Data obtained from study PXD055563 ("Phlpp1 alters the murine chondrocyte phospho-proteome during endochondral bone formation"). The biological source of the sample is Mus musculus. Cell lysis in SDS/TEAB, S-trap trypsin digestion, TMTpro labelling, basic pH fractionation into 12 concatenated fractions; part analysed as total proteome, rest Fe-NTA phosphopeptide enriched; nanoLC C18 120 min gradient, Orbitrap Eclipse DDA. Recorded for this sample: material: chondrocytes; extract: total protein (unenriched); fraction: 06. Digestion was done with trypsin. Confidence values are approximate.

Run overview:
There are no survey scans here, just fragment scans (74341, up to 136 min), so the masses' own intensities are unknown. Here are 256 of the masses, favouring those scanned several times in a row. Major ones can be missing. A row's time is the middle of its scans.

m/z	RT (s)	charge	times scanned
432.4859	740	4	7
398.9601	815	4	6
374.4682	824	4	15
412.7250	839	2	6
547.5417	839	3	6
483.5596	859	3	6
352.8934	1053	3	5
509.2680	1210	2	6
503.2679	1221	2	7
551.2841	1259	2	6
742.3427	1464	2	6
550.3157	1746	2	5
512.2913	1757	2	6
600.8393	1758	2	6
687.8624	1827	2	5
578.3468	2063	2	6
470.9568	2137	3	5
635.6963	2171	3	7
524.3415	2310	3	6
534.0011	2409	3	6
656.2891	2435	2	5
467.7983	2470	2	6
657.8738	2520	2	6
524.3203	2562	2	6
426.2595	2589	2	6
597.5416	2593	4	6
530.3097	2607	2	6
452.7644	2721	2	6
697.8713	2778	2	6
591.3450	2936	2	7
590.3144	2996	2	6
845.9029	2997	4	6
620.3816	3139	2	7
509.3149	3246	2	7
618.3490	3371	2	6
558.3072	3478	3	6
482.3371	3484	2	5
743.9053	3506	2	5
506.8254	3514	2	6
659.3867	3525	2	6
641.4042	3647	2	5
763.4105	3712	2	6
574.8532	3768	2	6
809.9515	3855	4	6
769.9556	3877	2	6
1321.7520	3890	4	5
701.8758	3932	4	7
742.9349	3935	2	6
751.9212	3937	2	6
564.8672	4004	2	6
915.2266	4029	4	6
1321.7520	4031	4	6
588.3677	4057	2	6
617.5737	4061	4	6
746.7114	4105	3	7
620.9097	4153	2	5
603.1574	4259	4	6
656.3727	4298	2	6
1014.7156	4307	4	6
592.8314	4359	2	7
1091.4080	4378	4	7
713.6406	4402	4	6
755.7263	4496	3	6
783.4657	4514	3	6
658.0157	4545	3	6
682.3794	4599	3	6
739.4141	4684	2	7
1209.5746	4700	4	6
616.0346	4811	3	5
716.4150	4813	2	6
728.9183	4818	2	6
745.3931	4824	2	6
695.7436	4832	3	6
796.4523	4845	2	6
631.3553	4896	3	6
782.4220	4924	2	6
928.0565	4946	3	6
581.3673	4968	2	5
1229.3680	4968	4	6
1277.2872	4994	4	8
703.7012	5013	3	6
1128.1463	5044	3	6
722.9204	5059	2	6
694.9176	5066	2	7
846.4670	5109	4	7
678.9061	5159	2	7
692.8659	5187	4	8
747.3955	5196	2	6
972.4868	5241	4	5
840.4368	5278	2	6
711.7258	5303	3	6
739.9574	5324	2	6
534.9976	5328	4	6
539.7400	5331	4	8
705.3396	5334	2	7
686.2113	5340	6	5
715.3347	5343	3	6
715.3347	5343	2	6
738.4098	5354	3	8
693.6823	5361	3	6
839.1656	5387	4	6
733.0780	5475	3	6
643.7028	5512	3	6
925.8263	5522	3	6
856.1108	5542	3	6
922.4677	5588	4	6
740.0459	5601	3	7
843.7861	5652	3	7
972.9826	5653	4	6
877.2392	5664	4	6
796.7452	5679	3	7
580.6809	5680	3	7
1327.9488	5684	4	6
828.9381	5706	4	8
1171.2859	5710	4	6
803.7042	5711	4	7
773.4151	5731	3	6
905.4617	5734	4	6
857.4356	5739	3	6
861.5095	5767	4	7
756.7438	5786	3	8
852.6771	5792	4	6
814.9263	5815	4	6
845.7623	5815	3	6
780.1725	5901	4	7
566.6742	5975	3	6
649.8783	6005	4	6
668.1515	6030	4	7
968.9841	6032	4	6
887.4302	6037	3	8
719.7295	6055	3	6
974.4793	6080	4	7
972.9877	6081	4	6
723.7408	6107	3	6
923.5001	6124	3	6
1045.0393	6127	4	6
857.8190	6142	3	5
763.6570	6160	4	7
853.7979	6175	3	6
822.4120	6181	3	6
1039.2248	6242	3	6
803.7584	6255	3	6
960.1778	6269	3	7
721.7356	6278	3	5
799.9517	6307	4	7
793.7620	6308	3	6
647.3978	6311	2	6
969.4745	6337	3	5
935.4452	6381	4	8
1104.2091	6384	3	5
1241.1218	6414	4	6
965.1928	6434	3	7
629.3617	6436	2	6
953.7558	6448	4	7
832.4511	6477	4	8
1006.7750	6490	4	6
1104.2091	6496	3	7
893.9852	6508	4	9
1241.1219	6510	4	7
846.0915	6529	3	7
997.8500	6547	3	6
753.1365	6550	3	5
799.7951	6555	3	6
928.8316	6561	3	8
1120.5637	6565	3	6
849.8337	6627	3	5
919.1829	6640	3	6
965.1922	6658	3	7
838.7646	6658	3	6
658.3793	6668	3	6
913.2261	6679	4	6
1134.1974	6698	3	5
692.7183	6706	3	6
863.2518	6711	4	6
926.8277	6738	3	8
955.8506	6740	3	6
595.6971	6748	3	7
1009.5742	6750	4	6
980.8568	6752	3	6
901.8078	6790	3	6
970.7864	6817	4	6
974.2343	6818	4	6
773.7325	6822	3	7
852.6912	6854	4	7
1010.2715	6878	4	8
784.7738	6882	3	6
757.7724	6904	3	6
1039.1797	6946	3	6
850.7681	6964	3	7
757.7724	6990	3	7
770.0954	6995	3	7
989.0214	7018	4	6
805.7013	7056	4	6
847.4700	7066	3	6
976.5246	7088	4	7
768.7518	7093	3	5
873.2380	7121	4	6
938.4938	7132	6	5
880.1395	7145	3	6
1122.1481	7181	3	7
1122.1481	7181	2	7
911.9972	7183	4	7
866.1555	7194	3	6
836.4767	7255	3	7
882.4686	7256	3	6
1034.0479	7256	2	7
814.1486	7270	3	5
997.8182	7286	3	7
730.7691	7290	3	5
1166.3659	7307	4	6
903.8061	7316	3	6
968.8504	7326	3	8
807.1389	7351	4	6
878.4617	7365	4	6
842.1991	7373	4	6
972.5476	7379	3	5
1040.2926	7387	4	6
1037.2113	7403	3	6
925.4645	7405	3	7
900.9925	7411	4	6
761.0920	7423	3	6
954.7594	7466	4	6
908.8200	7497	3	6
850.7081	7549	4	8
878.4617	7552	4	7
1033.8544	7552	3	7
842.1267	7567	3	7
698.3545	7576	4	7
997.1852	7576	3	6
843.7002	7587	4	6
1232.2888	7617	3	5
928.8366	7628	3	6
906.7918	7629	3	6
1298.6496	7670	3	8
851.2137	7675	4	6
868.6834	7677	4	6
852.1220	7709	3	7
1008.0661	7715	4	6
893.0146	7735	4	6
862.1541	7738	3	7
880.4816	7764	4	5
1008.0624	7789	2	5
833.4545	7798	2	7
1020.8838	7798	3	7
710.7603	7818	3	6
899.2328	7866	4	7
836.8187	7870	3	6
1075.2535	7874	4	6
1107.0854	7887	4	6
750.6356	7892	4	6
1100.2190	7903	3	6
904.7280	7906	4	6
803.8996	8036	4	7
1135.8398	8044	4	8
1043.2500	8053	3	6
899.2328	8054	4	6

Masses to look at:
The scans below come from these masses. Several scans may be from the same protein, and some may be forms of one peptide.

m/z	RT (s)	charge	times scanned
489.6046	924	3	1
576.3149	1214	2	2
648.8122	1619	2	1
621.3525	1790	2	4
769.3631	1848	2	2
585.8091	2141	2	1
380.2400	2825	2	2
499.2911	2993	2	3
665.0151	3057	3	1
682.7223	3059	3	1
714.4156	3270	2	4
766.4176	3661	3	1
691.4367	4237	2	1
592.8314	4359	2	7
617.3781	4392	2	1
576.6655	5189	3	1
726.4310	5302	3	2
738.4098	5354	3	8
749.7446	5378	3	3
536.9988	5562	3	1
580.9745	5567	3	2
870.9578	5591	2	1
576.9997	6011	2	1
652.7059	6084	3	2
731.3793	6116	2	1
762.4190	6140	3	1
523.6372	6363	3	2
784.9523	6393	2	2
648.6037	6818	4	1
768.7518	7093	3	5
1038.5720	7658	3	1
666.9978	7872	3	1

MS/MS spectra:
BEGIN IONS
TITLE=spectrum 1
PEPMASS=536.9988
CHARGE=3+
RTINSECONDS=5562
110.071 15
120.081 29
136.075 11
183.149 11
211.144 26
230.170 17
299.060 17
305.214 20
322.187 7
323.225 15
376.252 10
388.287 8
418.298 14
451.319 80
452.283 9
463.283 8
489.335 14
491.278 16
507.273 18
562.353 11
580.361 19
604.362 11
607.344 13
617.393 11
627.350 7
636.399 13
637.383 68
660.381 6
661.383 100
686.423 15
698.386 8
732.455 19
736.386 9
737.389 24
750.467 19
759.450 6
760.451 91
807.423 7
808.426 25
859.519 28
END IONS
Labelled peaks: 451.32 is y1+ | 580.36 is y2+ | 637.38 is y3+ | 750.47 is y4+ | 491.28 is b2+ | 604.36 is b3+ | 661.38 is b4+ | 760.45 is b5+ | 859.52 is b6+ | 562.35 is y2-H2O+ | 732.46 is y4-H2O+ | 463.28 is a2+ | 305.21 is whole tag
Proposed sequence: [+304.2071]-GELGVVLGEK[+304.2071] (firm)
Protein: A-kinase anchor protein 9 (Akap9, Q70FJ1)

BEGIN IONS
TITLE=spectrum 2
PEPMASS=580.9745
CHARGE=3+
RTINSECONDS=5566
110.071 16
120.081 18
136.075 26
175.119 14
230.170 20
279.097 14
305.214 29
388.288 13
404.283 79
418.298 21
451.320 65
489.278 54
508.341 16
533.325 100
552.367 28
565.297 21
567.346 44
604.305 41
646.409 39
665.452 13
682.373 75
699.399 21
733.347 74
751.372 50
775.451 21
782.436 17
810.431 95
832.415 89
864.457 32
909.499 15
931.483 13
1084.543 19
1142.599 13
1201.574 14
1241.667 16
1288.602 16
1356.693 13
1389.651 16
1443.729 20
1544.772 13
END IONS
Labelled peaks: 175.12 is y1+ | 489.28 is y4+ | 604.31 is y5+ | 733.35 is y6+ | 832.42 is y7+ | 931.48 is y8+ | 404.28 is b1+ | 567.35 is b2+ | 682.37 is b3+ | 810.43 is b4+ | 909.50 is b5+ | 782.44 is a4+ | 279.10 is YD internal | 136.08 is immonium Y | 305.21 is whole tag
Proposed sequence: [+304.2071]-VYDQVVEDLNSR (firm)
Protein: RNA polymerase II subunit A C-terminal domain phosphatase SSU72 (Ssu72, Q9CY97)

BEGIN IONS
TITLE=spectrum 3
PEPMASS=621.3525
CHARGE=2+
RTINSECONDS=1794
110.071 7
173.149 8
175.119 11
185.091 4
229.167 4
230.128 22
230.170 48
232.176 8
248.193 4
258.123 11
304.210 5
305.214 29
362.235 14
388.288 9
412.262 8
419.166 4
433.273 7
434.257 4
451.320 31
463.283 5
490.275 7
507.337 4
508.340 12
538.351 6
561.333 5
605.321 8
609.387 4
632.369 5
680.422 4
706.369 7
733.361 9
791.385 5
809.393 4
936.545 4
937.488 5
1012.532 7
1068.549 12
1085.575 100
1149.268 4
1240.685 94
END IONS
Labelled peaks: 451.32 is y1+ | 508.34 is y2+ | 362.24 is b1+ | 605.32 is b4+ | 791.39 is b6+ | 305.21 is whole tag
Proposed sequence: [+304.2071]-GGDAEGK[+304.2071] (tentative)
Protein: Disintegrin and metalloproteinase domain-containing protein 18 (Adam18, Q9R157), if the peptide is right

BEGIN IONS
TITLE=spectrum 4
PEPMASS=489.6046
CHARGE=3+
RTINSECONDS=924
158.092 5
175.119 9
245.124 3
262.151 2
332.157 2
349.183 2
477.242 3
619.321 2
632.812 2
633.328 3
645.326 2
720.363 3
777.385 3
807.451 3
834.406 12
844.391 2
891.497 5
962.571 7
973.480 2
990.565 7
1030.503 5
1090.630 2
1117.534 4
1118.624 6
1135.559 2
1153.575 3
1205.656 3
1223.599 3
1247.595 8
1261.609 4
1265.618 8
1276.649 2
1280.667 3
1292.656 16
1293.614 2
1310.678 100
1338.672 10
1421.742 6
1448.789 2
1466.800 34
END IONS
Labelled peaks: 175.12 is y1+ | 262.15 is y2+ | 349.18 is y3+ | 477.24 is y4+ | 633.33 is y6+ | 720.36 is y7+ | 777.39 is y8+ | 834.41 is y9+ | 891.50 is b7+ | 990.57 is b8+ | 1118.62 is b9+ | 1205.66 is b10+ | 158.09 is y1-NH3+ | 245.12 is y2-NH3+ | 332.16 is y3-NH3+ | 962.57 is a8+ | 1090.63 is a9+ | 1466.80 is parent+
Proposed sequence: [+304.2071]-SGR[+28.0313]GGSGVQSSR (fair)
Protein: Nuclear RNA export factor 1 (Nxf1, Q99JX7), if the peptide is right

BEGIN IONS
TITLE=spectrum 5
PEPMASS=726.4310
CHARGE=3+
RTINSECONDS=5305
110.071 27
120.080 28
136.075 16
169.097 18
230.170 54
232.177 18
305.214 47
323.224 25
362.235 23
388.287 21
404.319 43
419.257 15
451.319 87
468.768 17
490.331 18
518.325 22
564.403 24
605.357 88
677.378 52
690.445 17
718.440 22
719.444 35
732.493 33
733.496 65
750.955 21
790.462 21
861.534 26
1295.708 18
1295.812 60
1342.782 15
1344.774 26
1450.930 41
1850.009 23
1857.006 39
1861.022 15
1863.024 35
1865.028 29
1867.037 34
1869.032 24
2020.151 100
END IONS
Labelled peaks: 451.32 is y1+ | 861.53 is y5+ | 750.96 is y11++ | 362.24 is b1+ | 677.38 is b4+ | 790.46 is b5+ | 305.21 is whole tag
Proposed sequence: [+304.2071]-GSIDILAEGRPALEK[+304.2071] (good)
Protein: Phosphoribosylformylglycinamidine synthase (Pfas, Q5SUR0)
Likely also present: [+304.2071]-GGVSLPALK[+304.2071]/2 at m/z 725.47, with 419.26 is b2+ | 518.33 is b3+ | 564.40 is y2+ | 605.36 is b4+ | 718.44 is b5+ | 732.49 is y4+

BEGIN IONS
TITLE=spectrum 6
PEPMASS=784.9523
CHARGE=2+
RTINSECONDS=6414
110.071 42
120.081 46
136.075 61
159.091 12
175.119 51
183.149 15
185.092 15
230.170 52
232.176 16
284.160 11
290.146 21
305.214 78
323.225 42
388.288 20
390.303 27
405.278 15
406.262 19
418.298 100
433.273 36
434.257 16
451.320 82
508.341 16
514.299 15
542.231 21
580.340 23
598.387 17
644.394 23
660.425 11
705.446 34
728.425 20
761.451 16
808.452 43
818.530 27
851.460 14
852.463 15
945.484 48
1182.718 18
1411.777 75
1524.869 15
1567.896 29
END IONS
Labelled peaks: 451.32 is y1+ | 598.39 is y2+ | 761.45 is y3+ | 433.27 is b1+ | 580.34 is b2+ | 808.45 is b4+ | 405.28 is a1+ | 120.08 is immonium F | 136.08 is immonium Y | 305.21 is whole tag
Proposed sequence: [+304.2071]-QFLDYFK[+304.2071] (firm)
Protein: Ubiquitin-like modifier-activating enzyme 1 (Uba1, Q02053) (or a close relative)

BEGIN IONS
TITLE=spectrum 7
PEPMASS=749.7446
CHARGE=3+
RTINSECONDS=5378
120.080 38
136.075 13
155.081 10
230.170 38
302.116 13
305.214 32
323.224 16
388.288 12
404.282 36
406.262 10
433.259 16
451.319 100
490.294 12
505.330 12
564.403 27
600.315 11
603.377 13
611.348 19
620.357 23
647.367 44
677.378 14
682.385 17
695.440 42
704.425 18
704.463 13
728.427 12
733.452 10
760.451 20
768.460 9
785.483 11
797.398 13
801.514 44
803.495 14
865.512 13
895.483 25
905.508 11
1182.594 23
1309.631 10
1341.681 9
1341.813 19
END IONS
Labelled peaks: -
Proposed sequence: no peptide assigned

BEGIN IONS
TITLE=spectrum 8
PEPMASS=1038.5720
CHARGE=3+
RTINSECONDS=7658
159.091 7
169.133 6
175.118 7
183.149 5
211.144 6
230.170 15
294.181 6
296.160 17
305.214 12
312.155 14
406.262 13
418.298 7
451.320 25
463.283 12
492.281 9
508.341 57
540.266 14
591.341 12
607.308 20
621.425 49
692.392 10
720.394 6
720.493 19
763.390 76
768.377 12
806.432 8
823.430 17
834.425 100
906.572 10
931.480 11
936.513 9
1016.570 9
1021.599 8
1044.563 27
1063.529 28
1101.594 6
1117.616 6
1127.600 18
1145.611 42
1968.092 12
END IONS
Labelled peaks: 451.32 is y1+ | 508.34 is y2+ | 621.43 is y3+ | 720.49 is y4+ | 906.57 is y5+ | 1021.60 is y6+ | 406.26 is b1+ | 463.28 is b2+ | 591.34 is b3+ | 763.39 is b5+ | 834.43 is b6+ | 931.48 is b7+ | 1044.56 is b8+ | 1145.61 is b9+ | 1127.60 is b9-H2O+ | 806.43 is a6+ | 1016.57 is a8+ | 1117.62 is a9+ | 183.15 is PL-CO internal | 211.14 is PL internal | 296.16 is TPP internal | 312.16 is PVD internal | 492.28 is PPTPV internal | 540.27 is PVDLD internal | 607.31 is PPTPVD internal | 159.09 is immonium W | 305.21 is whole tag
Proposed sequence: [+304.2071]-TGQGDAPLTPPTPVDLDLDWVLGK[+304.2071] (firm)
Protein: Phosphoribosylformylglycinamidine synthase (Pfas, Q5SUR0)

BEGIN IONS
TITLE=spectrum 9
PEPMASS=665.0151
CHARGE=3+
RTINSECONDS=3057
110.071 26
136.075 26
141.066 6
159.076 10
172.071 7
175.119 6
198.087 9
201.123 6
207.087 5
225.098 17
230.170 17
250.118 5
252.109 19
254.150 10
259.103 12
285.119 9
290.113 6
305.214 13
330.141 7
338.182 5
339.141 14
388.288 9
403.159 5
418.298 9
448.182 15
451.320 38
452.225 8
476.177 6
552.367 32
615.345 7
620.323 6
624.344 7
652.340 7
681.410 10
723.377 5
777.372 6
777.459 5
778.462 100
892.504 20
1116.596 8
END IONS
Labelled peaks: 451.32 is y1+ | 552.37 is y2+ | 681.41 is y3+ | 778.46 is y4+ | 892.50 is y5+ | 1116.60 is y7+ | 615.35 is y8++ | 159.08 is b2+ | 330.14 is b4+ | 141.07 is b2-H2O+ | 198.09 is b3-H2O+ | 476.18 is b5-NH3+ | 172.07 is GN internal | 201.12 is TV internal | 207.09 is SH-H2O internal | 225.10 is SH internal | 252.11 is HN internal | 259.10 is SGN internal | 338.18 is ISH internal | 339.14 is SHN internal | 452.23 is ISHN internal | 110.07 is immonium H | 136.08 is immonium Y | 305.21 is whole tag
Proposed sequence: ASGNYATVISHNPETK[+304.2071] (firm)
Protein: Large ribosomal subunit protein uL2 (Rpl8, P62918)

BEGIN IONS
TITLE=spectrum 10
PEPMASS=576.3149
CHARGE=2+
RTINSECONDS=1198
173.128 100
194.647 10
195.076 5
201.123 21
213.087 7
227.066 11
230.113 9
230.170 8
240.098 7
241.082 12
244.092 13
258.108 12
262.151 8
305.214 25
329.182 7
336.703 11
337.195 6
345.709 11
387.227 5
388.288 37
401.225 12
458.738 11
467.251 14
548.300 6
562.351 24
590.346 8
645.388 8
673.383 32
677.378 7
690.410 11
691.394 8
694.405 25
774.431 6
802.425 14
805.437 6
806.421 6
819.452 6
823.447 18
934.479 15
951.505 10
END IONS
Labelled peaks: 694.41 is y3+ | 823.45 is y4+ | 951.51 is y5+ | 201.12 is b2+ | 329.18 is b3+ | 244.09 is y2-H2O+ | 677.38 is y3-NH3+ | 805.44 is y4-H2O+ | 806.42 is y4-NH3+ | 934.48 is y5-NH3+ | 467.25 is y5-H2O++ | 173.13 is a2+ | 230.11 is QE-CO internal | 240.10 is QE-H2O internal | 258.11 is QE internal | 562.35 is EK[+304.2071] internal | 673.38 is EK[+304.2071]E-H2O internal | 690.41 is QEK[+304.2071] internal | 691.39 is EK[+304.2071]E internal | 819.45 is QEK[+304.2071]E internal | 305.21 is whole tag
Proposed sequence: TVQEK[+304.2071]EN (good)
Protein: Large ribosomal subunit protein uL2 (Rpl8, P62918)

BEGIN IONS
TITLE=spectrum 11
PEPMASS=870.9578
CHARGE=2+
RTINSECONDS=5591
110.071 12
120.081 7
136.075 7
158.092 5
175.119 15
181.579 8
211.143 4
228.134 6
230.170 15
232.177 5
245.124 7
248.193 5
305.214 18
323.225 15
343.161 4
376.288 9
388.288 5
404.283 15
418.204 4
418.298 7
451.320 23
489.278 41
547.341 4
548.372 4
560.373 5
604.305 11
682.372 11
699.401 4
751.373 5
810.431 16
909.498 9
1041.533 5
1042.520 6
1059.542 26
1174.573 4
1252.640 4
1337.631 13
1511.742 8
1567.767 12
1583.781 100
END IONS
Same neutral mass as scan 2, in a different charge state and at about the same time. Recurring here: scan 2's b1+, b3+, b4+, b5+, y1+, y4+ and y5+.
Labelled peaks: 175.12 is y1+ | 489.28 is y4+ | 604.31 is y5+ | 1059.54 is y9+ | 1174.57 is y10+ | 1337.63 is y11+ | 404.28 is b1+ | 682.37 is b3+ | 810.43 is b4+ | 909.50 is b5+ | 1252.64 is b8+ | 158.09 is y1-NH3+ | 245.12 is y2-NH3+ | 1041.53 is y9-H2O+ | 1042.52 is y9-NH3+ | 376.29 is a1+ | 228.13 is QV internal | 343.16 is DQV internal | 136.08 is immonium Y | 305.21 is whole tag
Proposed sequence: [+304.2071]-VYDQVVEDLNSR (firm)
Protein: RNA polymerase II subunit A C-terminal domain phosphatase SSU72 (Ssu72, Q9CY97)

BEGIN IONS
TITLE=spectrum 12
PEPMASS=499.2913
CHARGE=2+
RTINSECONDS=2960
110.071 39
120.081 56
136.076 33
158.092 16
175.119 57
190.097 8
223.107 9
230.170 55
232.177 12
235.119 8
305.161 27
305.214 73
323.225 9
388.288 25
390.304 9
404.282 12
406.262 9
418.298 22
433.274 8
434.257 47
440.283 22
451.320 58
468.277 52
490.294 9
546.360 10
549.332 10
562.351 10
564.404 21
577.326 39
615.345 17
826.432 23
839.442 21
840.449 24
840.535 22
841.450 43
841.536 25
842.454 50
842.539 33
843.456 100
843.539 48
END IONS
Labelled peaks: 175.12 is y1+ | 433.27 is b2+ | 490.29 is b3+ | 577.33 is b4+ | 158.09 is y1-NH3+ | 305.16 is y2-NH3+ | 549.33 is a4+ | 120.08 is immonium F | 305.21 is whole tag
Proposed sequence: [+304.2071]-GAGSVFR (tentative)
Protein: Large ribosomal subunit protein uL2 (Rpl8, P62918), if the peptide is right

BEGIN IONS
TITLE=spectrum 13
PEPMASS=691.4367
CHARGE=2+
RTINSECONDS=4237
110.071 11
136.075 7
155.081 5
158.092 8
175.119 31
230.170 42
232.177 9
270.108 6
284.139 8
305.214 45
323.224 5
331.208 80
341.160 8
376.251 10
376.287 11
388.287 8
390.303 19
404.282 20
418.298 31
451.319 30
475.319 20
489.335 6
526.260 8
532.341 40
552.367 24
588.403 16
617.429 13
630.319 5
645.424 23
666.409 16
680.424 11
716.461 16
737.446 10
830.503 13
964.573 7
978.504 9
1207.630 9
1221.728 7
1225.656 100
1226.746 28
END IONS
Labelled peaks: 451.32 is y1+ | 552.37 is y2+ | 666.41 is y3+ | 737.45 is y4+ | 964.57 is y6+ | 418.30 is b1+ | 532.34 is b2+ | 645.42 is b3+ | 716.46 is b4+ | 830.50 is b5+ | 390.30 is a1+ | 617.43 is a3+ | 305.21 is whole tag
Proposed sequence: [+304.2071]-LNLANTK[+304.2071] (firm)
Protein: Integrator complex subunit 3 (Ints3, Q7TPD0)

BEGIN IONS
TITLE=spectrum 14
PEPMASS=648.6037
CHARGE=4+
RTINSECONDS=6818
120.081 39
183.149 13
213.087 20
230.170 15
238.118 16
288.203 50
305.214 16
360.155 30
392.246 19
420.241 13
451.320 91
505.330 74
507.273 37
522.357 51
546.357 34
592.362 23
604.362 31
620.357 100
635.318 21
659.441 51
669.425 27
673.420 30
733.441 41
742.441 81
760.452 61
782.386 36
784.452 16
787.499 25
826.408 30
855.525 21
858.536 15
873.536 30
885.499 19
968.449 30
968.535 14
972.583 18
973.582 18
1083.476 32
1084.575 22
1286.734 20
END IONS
Labelled peaks: 451.32 is y1+ | 522.36 is y2+ | 669.43 is y3+ | 784.45 is y4+ | 885.50 is y5+ | 392.25 is b1+ | 505.33 is b2+ | 673.42 is b4+ | 760.45 is b5+ | 873.54 is b6+ | 968.54 is y6-CH4SO+ | 742.44 is b5-H2O+ | 855.53 is b6-H2O+ | 213.09 is PD internal | 360.16 is PDF internal | 120.08 is immonium F | 305.21 is whole tag
Proposed sequence: [+304.2071]-SLPASLVEPDFVM[+15.9949]TDFAK[+304.2071] (firm)
Protein: Ubiquitin-like modifier-activating enzyme 1 (Uba1, Q02053)
Likely also present: [+304.2071]-DSLLQDGEFTMDLR/3 at m/z 648.66, with 288.20 is y2+ | 507.27 is b2+ | 620.36 is b3+ | 635.32 is y5+ | 733.44 is b4+ | 782.39 is y6+ | 968.45 is y8+ | 1083.48 is y9+

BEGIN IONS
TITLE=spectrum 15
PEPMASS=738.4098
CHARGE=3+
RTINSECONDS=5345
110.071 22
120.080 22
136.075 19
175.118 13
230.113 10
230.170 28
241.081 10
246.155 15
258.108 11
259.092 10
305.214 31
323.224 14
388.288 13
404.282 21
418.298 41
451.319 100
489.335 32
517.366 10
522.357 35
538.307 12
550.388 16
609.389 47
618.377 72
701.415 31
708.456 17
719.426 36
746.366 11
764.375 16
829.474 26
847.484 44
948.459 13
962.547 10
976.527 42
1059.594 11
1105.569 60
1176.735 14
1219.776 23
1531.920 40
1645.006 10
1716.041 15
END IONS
Labelled peaks: 451.32 is y1+ | 522.36 is y2+ | 609.39 is y3+ | 708.46 is y4+ | 418.30 is b1+ | 489.34 is b2+ | 618.38 is b3+ | 719.43 is b4+ | 847.48 is b5+ | 976.53 is b6+ | 1105.57 is b7+ | 701.42 is b4-H2O+ | 829.47 is b5-H2O+ | 230.11 is TQ internal | 241.08 is EE-H2O internal | 258.11 is QE internal | 259.09 is EE internal | 305.21 is whole tag
Proposed sequence: [+304.2071]-LAETQEEISAEVSAK[+304.2071] (firm)
Protein: Putative RNA-binding protein Luc7-like 1 (Luc7l, Q9CYI4)

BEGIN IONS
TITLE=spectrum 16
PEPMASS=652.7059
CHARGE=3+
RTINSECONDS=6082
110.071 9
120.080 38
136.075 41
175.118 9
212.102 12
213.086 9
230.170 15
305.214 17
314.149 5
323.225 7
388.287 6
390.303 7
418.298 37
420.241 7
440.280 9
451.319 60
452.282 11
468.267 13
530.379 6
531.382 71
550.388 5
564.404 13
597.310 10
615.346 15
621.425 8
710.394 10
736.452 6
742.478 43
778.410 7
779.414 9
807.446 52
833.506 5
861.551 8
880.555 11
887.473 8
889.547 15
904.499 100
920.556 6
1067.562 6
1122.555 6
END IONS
Labelled peaks: 175.12 is y1+ | 468.27 is y4+ | 597.31 is y5+ | 710.39 is y6+ | 807.45 is y7+ | 904.50 is y8+ | 1067.56 is y9+ | 418.30 is b1+ | 531.38 is b2+ | 742.48 is b4+ | 889.55 is b5+ | 887.47 is y8-NH3+ | 390.30 is a1+ | 861.55 is a5+ | 212.10 is PN internal | 110.07 is immonium H | 120.08 is immonium F | 136.08 is immonium Y | 305.21 is whole tag
Proposed sequence: [+304.2071]-IIPNFYPPLEGHVR (firm)
Protein: Integrator complex subunit 3 (Ints3, Q7TPD0)

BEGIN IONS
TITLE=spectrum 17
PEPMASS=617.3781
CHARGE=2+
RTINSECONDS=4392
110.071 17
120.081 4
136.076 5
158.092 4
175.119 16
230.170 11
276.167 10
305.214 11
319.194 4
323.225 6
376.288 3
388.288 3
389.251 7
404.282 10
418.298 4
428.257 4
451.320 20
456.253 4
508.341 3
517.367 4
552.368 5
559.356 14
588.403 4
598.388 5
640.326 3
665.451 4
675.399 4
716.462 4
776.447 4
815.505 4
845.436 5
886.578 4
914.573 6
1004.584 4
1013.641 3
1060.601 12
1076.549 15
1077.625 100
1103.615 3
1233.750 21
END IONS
Labelled peaks: 175.12 is y1+ | 559.36 is y5+ | 418.30 is b1+ | 675.40 is b4+ | 776.45 is b5+ | 158.09 is y1-NH3+ | 1233.75 is parent+ | 305.21 is whole tag
Proposed sequence: [+304.2071]-LAADTLAVR (good); else [+304.2071]-VIAQLETR (speculative)
Another sequence also explains some of the peaks.
Protein: Transcription factor E2F4 (E2f4, Q8R0K9)

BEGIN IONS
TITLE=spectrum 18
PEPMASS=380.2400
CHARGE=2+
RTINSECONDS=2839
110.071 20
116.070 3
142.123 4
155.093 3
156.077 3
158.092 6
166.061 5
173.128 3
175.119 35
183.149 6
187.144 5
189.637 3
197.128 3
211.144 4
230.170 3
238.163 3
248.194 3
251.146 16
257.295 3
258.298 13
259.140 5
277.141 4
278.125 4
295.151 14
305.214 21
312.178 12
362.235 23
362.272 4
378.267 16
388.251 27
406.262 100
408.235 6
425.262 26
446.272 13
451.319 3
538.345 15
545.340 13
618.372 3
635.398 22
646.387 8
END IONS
Labelled peaks: -
Proposed sequence: no peptide assigned

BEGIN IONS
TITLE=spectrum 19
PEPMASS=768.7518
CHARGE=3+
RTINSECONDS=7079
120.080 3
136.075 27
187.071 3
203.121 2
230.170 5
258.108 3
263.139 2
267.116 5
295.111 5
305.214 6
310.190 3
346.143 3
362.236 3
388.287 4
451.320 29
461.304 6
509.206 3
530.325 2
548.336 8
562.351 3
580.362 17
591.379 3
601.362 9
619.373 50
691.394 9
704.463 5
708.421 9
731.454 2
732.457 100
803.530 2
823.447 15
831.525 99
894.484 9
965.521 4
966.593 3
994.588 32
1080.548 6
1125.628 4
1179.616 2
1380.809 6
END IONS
Labelled peaks: 451.32 is y1+ | 580.36 is y2+ | 708.42 is y3+ | 823.45 is y4+ | 894.48 is y5+ | 965.52 is y6+ | 1080.55 is y7+ | 1179.62 is y8+ | 362.24 is b1+ | 461.30 is b2+ | 548.34 is b3+ | 619.37 is b4+ | 732.46 is b5+ | 831.53 is b6+ | 994.59 is b7+ | 1125.63 is b8+ | 562.35 is y2-H2O+ | 691.39 is y3-NH3+ | 530.33 is b3-H2O+ | 601.36 is b4-H2O+ | 591.38 is a4+ | 704.46 is a5+ | 803.53 is a6+ | 966.59 is a7+ | 187.07 is DA internal | 258.11 is QE internal | 263.14 is VY internal | 267.12 is YM-CO internal | 295.11 is YM internal | 346.14 is MVD internal | 509.21 is YMVD internal | 136.08 is immonium Y | 305.21 is whole tag
Proposed sequence: [+304.2071]-GVSAIVYMVDAADQEK[+304.2071] (firm)
Protein: ADP-ribosylation factor-like protein 8A (Arl8a, Q8VEH3)

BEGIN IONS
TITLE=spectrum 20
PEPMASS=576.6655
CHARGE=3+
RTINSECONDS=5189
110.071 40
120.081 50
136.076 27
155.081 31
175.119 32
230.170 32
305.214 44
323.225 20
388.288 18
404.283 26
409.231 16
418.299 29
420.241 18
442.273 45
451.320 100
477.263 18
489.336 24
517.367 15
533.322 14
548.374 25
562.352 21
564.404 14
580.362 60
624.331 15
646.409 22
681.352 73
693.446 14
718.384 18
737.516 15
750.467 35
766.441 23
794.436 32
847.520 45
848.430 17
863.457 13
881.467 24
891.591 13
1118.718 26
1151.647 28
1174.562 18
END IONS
Labelled peaks: 451.32 is y1+ | 580.36 is y2+ | 693.45 is y3+ | 750.47 is y4+ | 847.52 is y5+ | 420.24 is b1+ | 477.26 is b2+ | 624.33 is b3+ | 681.35 is b4+ | 794.44 is b5+ | 881.47 is b6+ | 562.35 is y2-H2O+ | 863.46 is b6-H2O+ | 766.44 is a5+ | 155.08 is PG internal | 120.08 is immonium F | 305.21 is whole tag
Proposed sequence: [+304.2071]-DGFGLSPGIEK[+304.2071] (firm)
Protein: A-kinase anchor protein 9 (Akap9, Q70FJ1)

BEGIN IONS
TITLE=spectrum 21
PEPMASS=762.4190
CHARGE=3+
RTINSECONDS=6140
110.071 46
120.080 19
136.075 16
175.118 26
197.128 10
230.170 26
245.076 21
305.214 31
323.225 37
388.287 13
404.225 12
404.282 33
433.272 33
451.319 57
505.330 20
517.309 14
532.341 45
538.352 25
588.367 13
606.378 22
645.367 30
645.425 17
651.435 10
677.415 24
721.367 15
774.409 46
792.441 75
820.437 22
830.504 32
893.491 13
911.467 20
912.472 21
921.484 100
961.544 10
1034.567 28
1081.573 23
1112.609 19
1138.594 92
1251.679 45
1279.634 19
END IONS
Labelled peaks: 175.12 is y1+ | 404.23 is y3+ | 517.31 is y4+ | 645.37 is y5+ | 774.41 is y6+ | 911.47 is y7+ | 1081.57 is y9+ | 1138.59 is y10+ | 1251.68 is y11+ | 404.28 is b1+ | 505.33 is b2+ | 606.38 is b3+ | 677.42 is b4+ | 792.44 is b5+ | 921.48 is b6+ | 1034.57 is b7+ | 588.37 is b3-H2O+ | 893.49 is a6+ | 245.08 is DE internal | 110.07 is immonium H | 305.21 is whole tag | 912.47 is y7+ iso1
Proposed sequence: [+304.2071]-VTTADELLGGLHEQLTQR (firm)
Protein: A-kinase anchor protein 9 (Akap9, Q70FJ1)

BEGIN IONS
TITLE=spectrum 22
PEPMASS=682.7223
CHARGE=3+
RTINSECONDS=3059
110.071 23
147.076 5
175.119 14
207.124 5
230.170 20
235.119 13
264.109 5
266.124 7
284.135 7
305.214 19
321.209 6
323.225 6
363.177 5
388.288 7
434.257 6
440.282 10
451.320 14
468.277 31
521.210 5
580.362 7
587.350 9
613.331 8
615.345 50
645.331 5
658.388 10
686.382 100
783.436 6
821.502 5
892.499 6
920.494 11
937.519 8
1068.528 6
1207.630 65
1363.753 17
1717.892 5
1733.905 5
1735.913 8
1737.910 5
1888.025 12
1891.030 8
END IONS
Labelled peaks: 451.32 is y1+ | 580.36 is y2+ | 821.50 is y4+ | 434.26 is b1+ | 613.33 is b5++ | 305.21 is whole tag
Proposed sequence: [+304.2071]-EK[+304.2071]EDDLQEK[+304.2071] (firm)
Protein: A-kinase anchor protein 9 (Akap9, Q70FJ1)

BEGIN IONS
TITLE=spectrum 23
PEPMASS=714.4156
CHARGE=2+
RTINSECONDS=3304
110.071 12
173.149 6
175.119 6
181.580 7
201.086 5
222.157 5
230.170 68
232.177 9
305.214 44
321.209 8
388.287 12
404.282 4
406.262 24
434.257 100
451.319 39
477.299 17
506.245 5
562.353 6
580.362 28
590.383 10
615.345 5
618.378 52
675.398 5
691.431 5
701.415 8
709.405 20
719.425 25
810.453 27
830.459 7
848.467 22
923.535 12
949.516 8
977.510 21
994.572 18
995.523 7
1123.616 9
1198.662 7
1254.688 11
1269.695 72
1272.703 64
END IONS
Labelled peaks: 451.32 is y1+ | 580.36 is y2+ | 709.41 is y3+ | 810.45 is y4+ | 923.54 is y5+ | 994.57 is y6+ | 434.26 is b1+ | 618.38 is b3+ | 719.43 is b4+ | 848.47 is b5+ | 977.51 is b6+ | 562.35 is y2-H2O+ | 701.42 is b4-H2O+ | 830.46 is b5-H2O+ | 406.26 is a1+ | 477.30 is a2+ | 590.38 is a3+ | 691.43 is a4+ | 949.52 is a6+ | 305.21 is whole tag
Proposed sequence: [+304.2071]-EALTEEK[+304.2071] (firm)
Protein: Ubiquitin-like modifier-activating enzyme 1 (Uba1, Q02053)

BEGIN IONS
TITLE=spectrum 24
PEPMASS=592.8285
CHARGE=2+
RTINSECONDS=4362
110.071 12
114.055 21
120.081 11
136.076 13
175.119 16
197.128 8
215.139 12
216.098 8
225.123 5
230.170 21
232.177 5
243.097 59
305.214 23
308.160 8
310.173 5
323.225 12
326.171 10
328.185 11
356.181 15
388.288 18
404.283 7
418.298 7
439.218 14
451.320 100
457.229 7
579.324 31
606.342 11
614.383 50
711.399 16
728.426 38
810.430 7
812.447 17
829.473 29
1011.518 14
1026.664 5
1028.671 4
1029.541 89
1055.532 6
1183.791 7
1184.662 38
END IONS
Labelled peaks: 451.32 is y1+ | 614.38 is y2+ | 728.43 is y3+ | 829.47 is y4+ | 114.06 is b1+ | 243.10 is b2+ | 356.18 is b3+ | 457.23 is b4+ | 711.40 is y3-NH3+ | 812.45 is y4-NH3+ | 439.22 is b4-H2O+ | 328.19 is a3+ | 197.13 is IT-H2O internal | 215.14 is IT internal | 216.10 is TN internal | 136.08 is immonium Y | 305.21 is whole tag
Proposed sequence: [+42.0106]-AEITNYK[+304.2071] (tentative); else [+42.0106]-AELTNYK[+304.2071] (tentative)
I/L variants: identical fragment masses.
Protein: A-kinase anchor protein 9 (Akap9, Q70FJ1) (or a close relative)

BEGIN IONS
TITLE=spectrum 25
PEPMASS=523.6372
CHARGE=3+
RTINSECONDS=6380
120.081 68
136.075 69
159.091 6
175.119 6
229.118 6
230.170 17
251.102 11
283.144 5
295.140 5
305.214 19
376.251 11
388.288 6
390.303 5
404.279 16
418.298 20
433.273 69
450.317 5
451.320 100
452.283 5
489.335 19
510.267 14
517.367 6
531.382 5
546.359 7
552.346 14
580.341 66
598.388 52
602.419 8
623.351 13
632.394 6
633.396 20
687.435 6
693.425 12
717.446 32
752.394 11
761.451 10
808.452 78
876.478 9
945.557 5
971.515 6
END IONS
The same neutral mass as scan 6, at another charge. Recurring here: that scan's b1+, b2+, b4+, y1+, y2+ and y3+.
Labelled peaks: 451.32 is y1+ | 598.39 is y2+ | 761.45 is y3+ | 876.48 is y4+ | 433.27 is b1+ | 580.34 is b2+ | 693.43 is b3+ | 808.45 is b4+ | 971.52 is b5+ | 552.35 is a2+ | 229.12 is LD internal | 120.08 is immonium F | 136.08 is immonium Y | 305.21 is whole tag
Proposed sequence: [+304.2071]-QFLDYFK[+304.2071] (firm)
Protein: Ubiquitin-like modifier-activating enzyme 1 (Uba1, Q02053) (or a close relative)

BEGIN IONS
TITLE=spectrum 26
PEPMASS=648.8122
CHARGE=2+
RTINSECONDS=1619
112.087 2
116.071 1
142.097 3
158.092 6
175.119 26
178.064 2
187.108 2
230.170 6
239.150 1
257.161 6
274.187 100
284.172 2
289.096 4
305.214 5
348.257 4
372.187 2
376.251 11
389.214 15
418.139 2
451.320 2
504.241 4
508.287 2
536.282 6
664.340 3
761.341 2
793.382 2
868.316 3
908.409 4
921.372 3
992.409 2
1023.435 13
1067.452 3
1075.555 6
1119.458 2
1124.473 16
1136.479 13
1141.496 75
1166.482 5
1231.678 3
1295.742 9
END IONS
Labelled peaks: 175.12 is y1+ | 274.19 is y2+ | 389.21 is y3+ | 504.24 is y4+ | 761.34 is y6+ | 921.37 is y7+ | 376.25 is b1+ | 536.28 is b2+ | 664.34 is b3+ | 793.38 is b4+ | 908.41 is b5+ | 1023.44 is b6+ | 158.09 is y1-NH3+ | 257.16 is y2-NH3+ | 372.19 is y3-NH3+ | 348.26 is a1+ | 508.29 is a2+ | 289.10 is C[+57.0215]Q internal | 418.14 is C[+57.0215]QE internal | 112.09 is immonium R-NH3 | 305.21 is whole tag
Proposed sequence: [+304.2071]-AC[+57.0215]QEDDVR (firm)
Protein: Integrator complex subunit 3 (Ints3, Q7TPD0)

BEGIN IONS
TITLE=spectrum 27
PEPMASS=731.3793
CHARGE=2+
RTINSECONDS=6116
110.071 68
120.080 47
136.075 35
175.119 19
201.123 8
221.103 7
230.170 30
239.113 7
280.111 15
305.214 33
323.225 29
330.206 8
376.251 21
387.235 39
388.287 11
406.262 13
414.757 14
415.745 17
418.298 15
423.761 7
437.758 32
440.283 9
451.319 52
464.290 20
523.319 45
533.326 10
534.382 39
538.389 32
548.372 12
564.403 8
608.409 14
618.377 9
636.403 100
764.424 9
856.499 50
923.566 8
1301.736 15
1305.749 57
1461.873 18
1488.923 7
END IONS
Labelled peaks: 376.25 is b1+ | 523.32 is b2+ | 636.40 is b3+ | 387.24 is b4++ | 437.76 is b5++ | 856.50 is b5-H2O+ | 608.41 is a3+ | 201.12 is TV internal | 221.10 is HT-H2O internal | 239.11 is HT internal | 110.07 is immonium H | 120.08 is immonium F | 136.08 is immonium Y | 305.21 is whole tag
Proposed sequence: [+304.2071]-AFLHTVC[+57.0215]FY (good)
Protein: RNA polymerase II subunit A C-terminal domain phosphatase SSU72 (Ssu72, Q9CY97)

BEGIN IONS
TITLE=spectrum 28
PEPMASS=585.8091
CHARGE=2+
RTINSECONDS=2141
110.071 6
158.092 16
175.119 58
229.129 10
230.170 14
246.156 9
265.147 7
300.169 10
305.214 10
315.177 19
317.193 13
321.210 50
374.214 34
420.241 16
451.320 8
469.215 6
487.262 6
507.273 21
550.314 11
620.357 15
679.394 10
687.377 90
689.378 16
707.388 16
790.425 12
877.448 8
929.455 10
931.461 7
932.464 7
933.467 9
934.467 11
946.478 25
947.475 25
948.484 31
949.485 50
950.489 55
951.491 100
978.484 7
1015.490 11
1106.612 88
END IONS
Labelled peaks: 175.12 is y1+ | 246.16 is y2+ | 317.19 is y3+ | 420.24 is b1+ | 507.27 is b2+ | 620.36 is b3+ | 707.39 is b4+ | 158.09 is y1-NH3+ | 229.13 is y2-NH3+ | 300.17 is y3-NH3+ | 487.26 is y5-CH4SO+ | 687.38 is y7-CH4SO+ | 689.38 is b4-H2O+ | 790.43 is b5-CH4SO+ | 978.48 is b7-H2O+ | 679.39 is a4+ | 305.21 is whole tag
Proposed sequence: [+304.2071]-DSLSM[+15.9949]AAR (firm)
Protein: Phosphoribosylformylglycinamidine synthase (Pfas, Q5SUR0)

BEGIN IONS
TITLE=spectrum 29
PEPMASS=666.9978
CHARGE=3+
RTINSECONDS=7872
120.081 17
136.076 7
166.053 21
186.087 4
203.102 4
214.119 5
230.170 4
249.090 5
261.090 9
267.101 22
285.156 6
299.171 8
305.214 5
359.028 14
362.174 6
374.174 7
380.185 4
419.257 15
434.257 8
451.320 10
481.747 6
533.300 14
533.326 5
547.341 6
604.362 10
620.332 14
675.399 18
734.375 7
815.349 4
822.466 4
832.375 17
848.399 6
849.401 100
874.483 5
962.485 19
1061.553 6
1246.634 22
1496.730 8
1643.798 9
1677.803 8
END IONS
Labelled peaks: 166.05 is y1+ | 267.10 is y2+ | 380.19 is y3+ | 419.26 is b1+ | 533.30 is b2+ | 620.33 is b3+ | 734.38 is b4+ | 849.40 is b5+ | 962.49 is b6+ | 1061.55 is b7+ | 1246.63 is b9+ | 203.10 is y2-CH4SO+ | 249.09 is y2-H2O+ | 362.17 is y3-H2O+ | 832.38 is b5-NH3+ | 186.09 is NA internal | 214.12 is VN internal | 261.09 is ME internal | 285.16 is VNA internal | 299.17 is NAI internal | 374.17 is IME internal | 305.21 is whole tag
Proposed sequence: [+304.2071]-NNSNDIVNAIMELTM[+15.9949] (firm)
Protein: Nascent polypeptide-associated complex subunit alpha (Naca, Q60817)

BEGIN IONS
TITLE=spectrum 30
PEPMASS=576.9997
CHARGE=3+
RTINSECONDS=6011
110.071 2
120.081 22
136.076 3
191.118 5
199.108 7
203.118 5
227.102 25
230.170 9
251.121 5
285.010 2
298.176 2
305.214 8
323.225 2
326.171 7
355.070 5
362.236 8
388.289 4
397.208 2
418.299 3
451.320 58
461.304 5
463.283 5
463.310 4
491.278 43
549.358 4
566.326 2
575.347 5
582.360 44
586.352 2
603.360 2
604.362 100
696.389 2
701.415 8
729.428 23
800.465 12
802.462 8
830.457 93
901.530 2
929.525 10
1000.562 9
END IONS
Labelled peaks: 451.32 is y1+ | 582.36 is y2+ | 729.43 is y3+ | 800.47 is y4+ | 362.24 is b1+ | 491.28 is b2+ | 604.36 is b3+ | 701.42 is b4+ | 830.46 is b5+ | 929.53 is b6+ | 1000.56 is b7+ | 586.35 is b3-H2O+ | 463.28 is a2+ | 802.46 is a5+ | 901.53 is a6+ | 199.11 is PE-CO internal | 227.10 is PE internal | 326.17 is PEV internal | 397.21 is PEVA internal | 120.08 is immonium F | 305.21 is whole tag
Proposed sequence: [+304.2071]-GEIPEVAFMK[+304.2071] (firm)
Protein: Nuclear RNA export factor 1 (Nxf1, Q99JX7)

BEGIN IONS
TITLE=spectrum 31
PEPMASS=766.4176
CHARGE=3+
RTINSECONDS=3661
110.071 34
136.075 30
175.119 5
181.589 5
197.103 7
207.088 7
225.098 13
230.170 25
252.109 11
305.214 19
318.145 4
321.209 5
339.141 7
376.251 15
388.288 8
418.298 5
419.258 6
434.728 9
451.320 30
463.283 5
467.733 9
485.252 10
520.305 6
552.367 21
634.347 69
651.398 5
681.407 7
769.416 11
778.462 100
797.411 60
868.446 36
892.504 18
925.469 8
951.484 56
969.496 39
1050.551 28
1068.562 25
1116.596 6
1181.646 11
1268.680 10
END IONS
Against scan 9, this peptide measures about 304.21 Da heavier. Recurring here: scan 9's y1+, y2+, y3+, y4+, y5+ and y7+. Shifted by that mass: that scan's b2+ to 463.28, b4+ to 634.35.
Labelled peaks: 451.32 is y1+ | 552.37 is y2+ | 681.41 is y3+ | 778.46 is y4+ | 892.50 is y5+ | 1116.60 is y7+ | 376.25 is b1+ | 463.28 is b2+ | 520.31 is b3+ | 634.35 is b4+ | 797.41 is b5+ | 868.45 is b6+ | 969.50 is b7+ | 1068.56 is b8+ | 1181.65 is b9+ | 1268.68 is b10+ | 951.48 is b7-H2O+ | 1050.55 is b8-H2O+ | 769.42 is a5+ | 197.10 is SH-CO internal | 207.09 is SH-H2O internal | 225.10 is SH internal | 252.11 is HN internal | 339.14 is SHN internal | 110.07 is immonium H | 136.08 is immonium Y | 305.21 is whole tag
Proposed sequence: [+304.2071]-ASGNYATVISHNPETK[+304.2071] (firm)
Protein: Large ribosomal subunit protein uL2 (Rpl8, P62918)

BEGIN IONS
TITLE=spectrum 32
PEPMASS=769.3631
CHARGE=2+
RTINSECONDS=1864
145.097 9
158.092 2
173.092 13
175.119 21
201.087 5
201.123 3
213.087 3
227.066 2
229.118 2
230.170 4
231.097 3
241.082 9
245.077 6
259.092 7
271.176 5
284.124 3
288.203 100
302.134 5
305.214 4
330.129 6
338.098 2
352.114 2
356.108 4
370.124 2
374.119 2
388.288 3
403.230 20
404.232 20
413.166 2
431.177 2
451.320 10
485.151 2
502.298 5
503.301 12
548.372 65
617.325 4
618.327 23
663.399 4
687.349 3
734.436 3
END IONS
Labelled peaks: 451.32 is y1+ | 548.37 is y2+ | 663.40 is y3+ | 734.44 is y4+ | 173.09 is b2+ | 302.13 is b3+ | 431.18 is b4+ | 284.12 is b3-H2O+ | 413.17 is b4-H2O+ | 145.10 is a2+ | 330.13 is AEE internal | 356.11 is EED-H2O internal | 374.12 is EED internal | 305.21 is whole tag
Proposed sequence: TAEEEDEADPK[+304.2071] (firm)
Protein: Ptms protein (Ptms, Q66JR8)

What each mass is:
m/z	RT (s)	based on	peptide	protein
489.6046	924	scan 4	[+304.2071]-SGR[+28.0313]GGSGVQSSR (uncertain)	Nxf1, if the peptide is right
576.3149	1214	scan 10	TVQEK[+304.2071]EN	Rpl8
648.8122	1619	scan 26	[+304.2071]-AC[+57.0215]QEDDVR	Ints3
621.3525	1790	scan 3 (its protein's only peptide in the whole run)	[+304.2071]-GGDAEGK[+304.2071] (uncertain)	Adam18, if the peptide is right (rests on one peptide)
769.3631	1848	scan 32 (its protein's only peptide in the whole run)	TAEEEDEADPK[+304.2071]	Ptms (rests on one peptide)
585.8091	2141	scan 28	[+304.2071]-DSLSM[+15.9949]AAR	Pfas
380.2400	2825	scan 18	unknown	-
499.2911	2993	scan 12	[+304.2071]-GAGSVFR (uncertain)	Rpl8, if the peptide is right
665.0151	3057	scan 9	ASGNYATVISHNPETK[+304.2071]	Rpl8
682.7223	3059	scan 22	[+304.2071]-EK[+304.2071]EDDLQEK[+304.2071]	Akap9
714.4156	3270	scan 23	[+304.2071]-EALTEEK[+304.2071]	Uba1
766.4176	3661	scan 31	[+304.2071]-ASGNYATVISHNPETK[+304.2071]	Rpl8
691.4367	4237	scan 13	[+304.2071]-LNLANTK[+304.2071]	Ints3
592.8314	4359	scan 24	[+42.0106]-AEITNYK[+304.2071] (I or L uncertain)	Akap9 (or a close relative)
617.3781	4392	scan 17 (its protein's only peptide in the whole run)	[+304.2071]-LAADTLAVR	E2f4 (rests on one peptide)
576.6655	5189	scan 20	[+304.2071]-DGFGLSPGIEK[+304.2071]	Akap9
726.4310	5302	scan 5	[+304.2071]-GSIDILAEGRPALEK[+304.2071]	Pfas
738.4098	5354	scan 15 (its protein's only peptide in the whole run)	[+304.2071]-LAETQEEISAEVSAK[+304.2071]	Luc7l (rests on one peptide)
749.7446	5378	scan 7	unknown	-
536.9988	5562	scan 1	[+304.2071]-GELGVVLGEK[+304.2071]	Akap9
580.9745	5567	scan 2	[+304.2071]-VYDQVVEDLNSR	Ssu72
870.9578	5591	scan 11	[+304.2071]-VYDQVVEDLNSR	Ssu72
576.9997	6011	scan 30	[+304.2071]-GEIPEVAFMK[+304.2071]	Nxf1
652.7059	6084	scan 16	[+304.2071]-IIPNFYPPLEGHVR	Ints3
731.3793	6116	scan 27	[+304.2071]-AFLHTVC[+57.0215]FY	Ssu72
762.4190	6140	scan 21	[+304.2071]-VTTADELLGGLHEQLTQR	Akap9
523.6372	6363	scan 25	[+304.2071]-QFLDYFK[+304.2071]	Uba1 (or a close relative)
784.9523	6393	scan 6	[+304.2071]-QFLDYFK[+304.2071]	Uba1 (or a close relative)
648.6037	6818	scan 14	[+304.2071]-SLPASLVEPDFVM[+15.9949]TDFAK[+304.2071]	Uba1
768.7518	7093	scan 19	[+304.2071]-GVSAIVYMVDAADQEK[+304.2071]	Arl8a
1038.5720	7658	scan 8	[+304.2071]-TGQGDAPLTPPTPVDLDLDWVLGK[+304.2071]	Pfas
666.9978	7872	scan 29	[+304.2071]-NNSNDIVNAIMELTM[+15.9949]	Naca

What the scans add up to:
- Scans 1, 20, 21, 22 and 24: 5 peptides of A-kinase anchor protein 9 (Akap9, Q70FJ1). These scans cover residues 331-348, 493-502, 570-576, 740-748 and 3689-3699 of its 3797 residues. 1 of the peptides could also come from a close relative.
- Scans 2, 11 and 27: 2 peptides of RNA polymerase II subunit A C-terminal domain phosphatase SSU72 (Ssu72, Q9CY97). These scans cover residues 115-126 and 186-194 of its 194 residues.
- Scans 5, 8 and 28: 3 peptides of Phosphoribosylformylglycinamidine synthase (Pfas, Q5SUR0). These scans cover residues 172-186, 611-634 and 803-810 of its 1337 residues.
- Scans 6, 14, 23 and 25: 3 peptides of Ubiquitin-like modifier-activating enzyme 1 (Uba1, Q02053). These scans cover residues 305-322, 437-443 and 974-980 of its 1058 residues. 1 of the peptides could also come from a close relative.
- Scans 9, 10 and 31: 2 peptides of Large ribosomal subunit protein uL2 (Rpl8, P62918). These scans cover residues 129-144 and 251-257 of its 257 residues. Scan 12 may belong here too.
- Scans 13, 16 and 26: 3 peptides of Integrator complex subunit 3 (Ints3, Q7TPD0). These scans cover residues 439-452, 728-735 and 931-937 of its 1041 residues.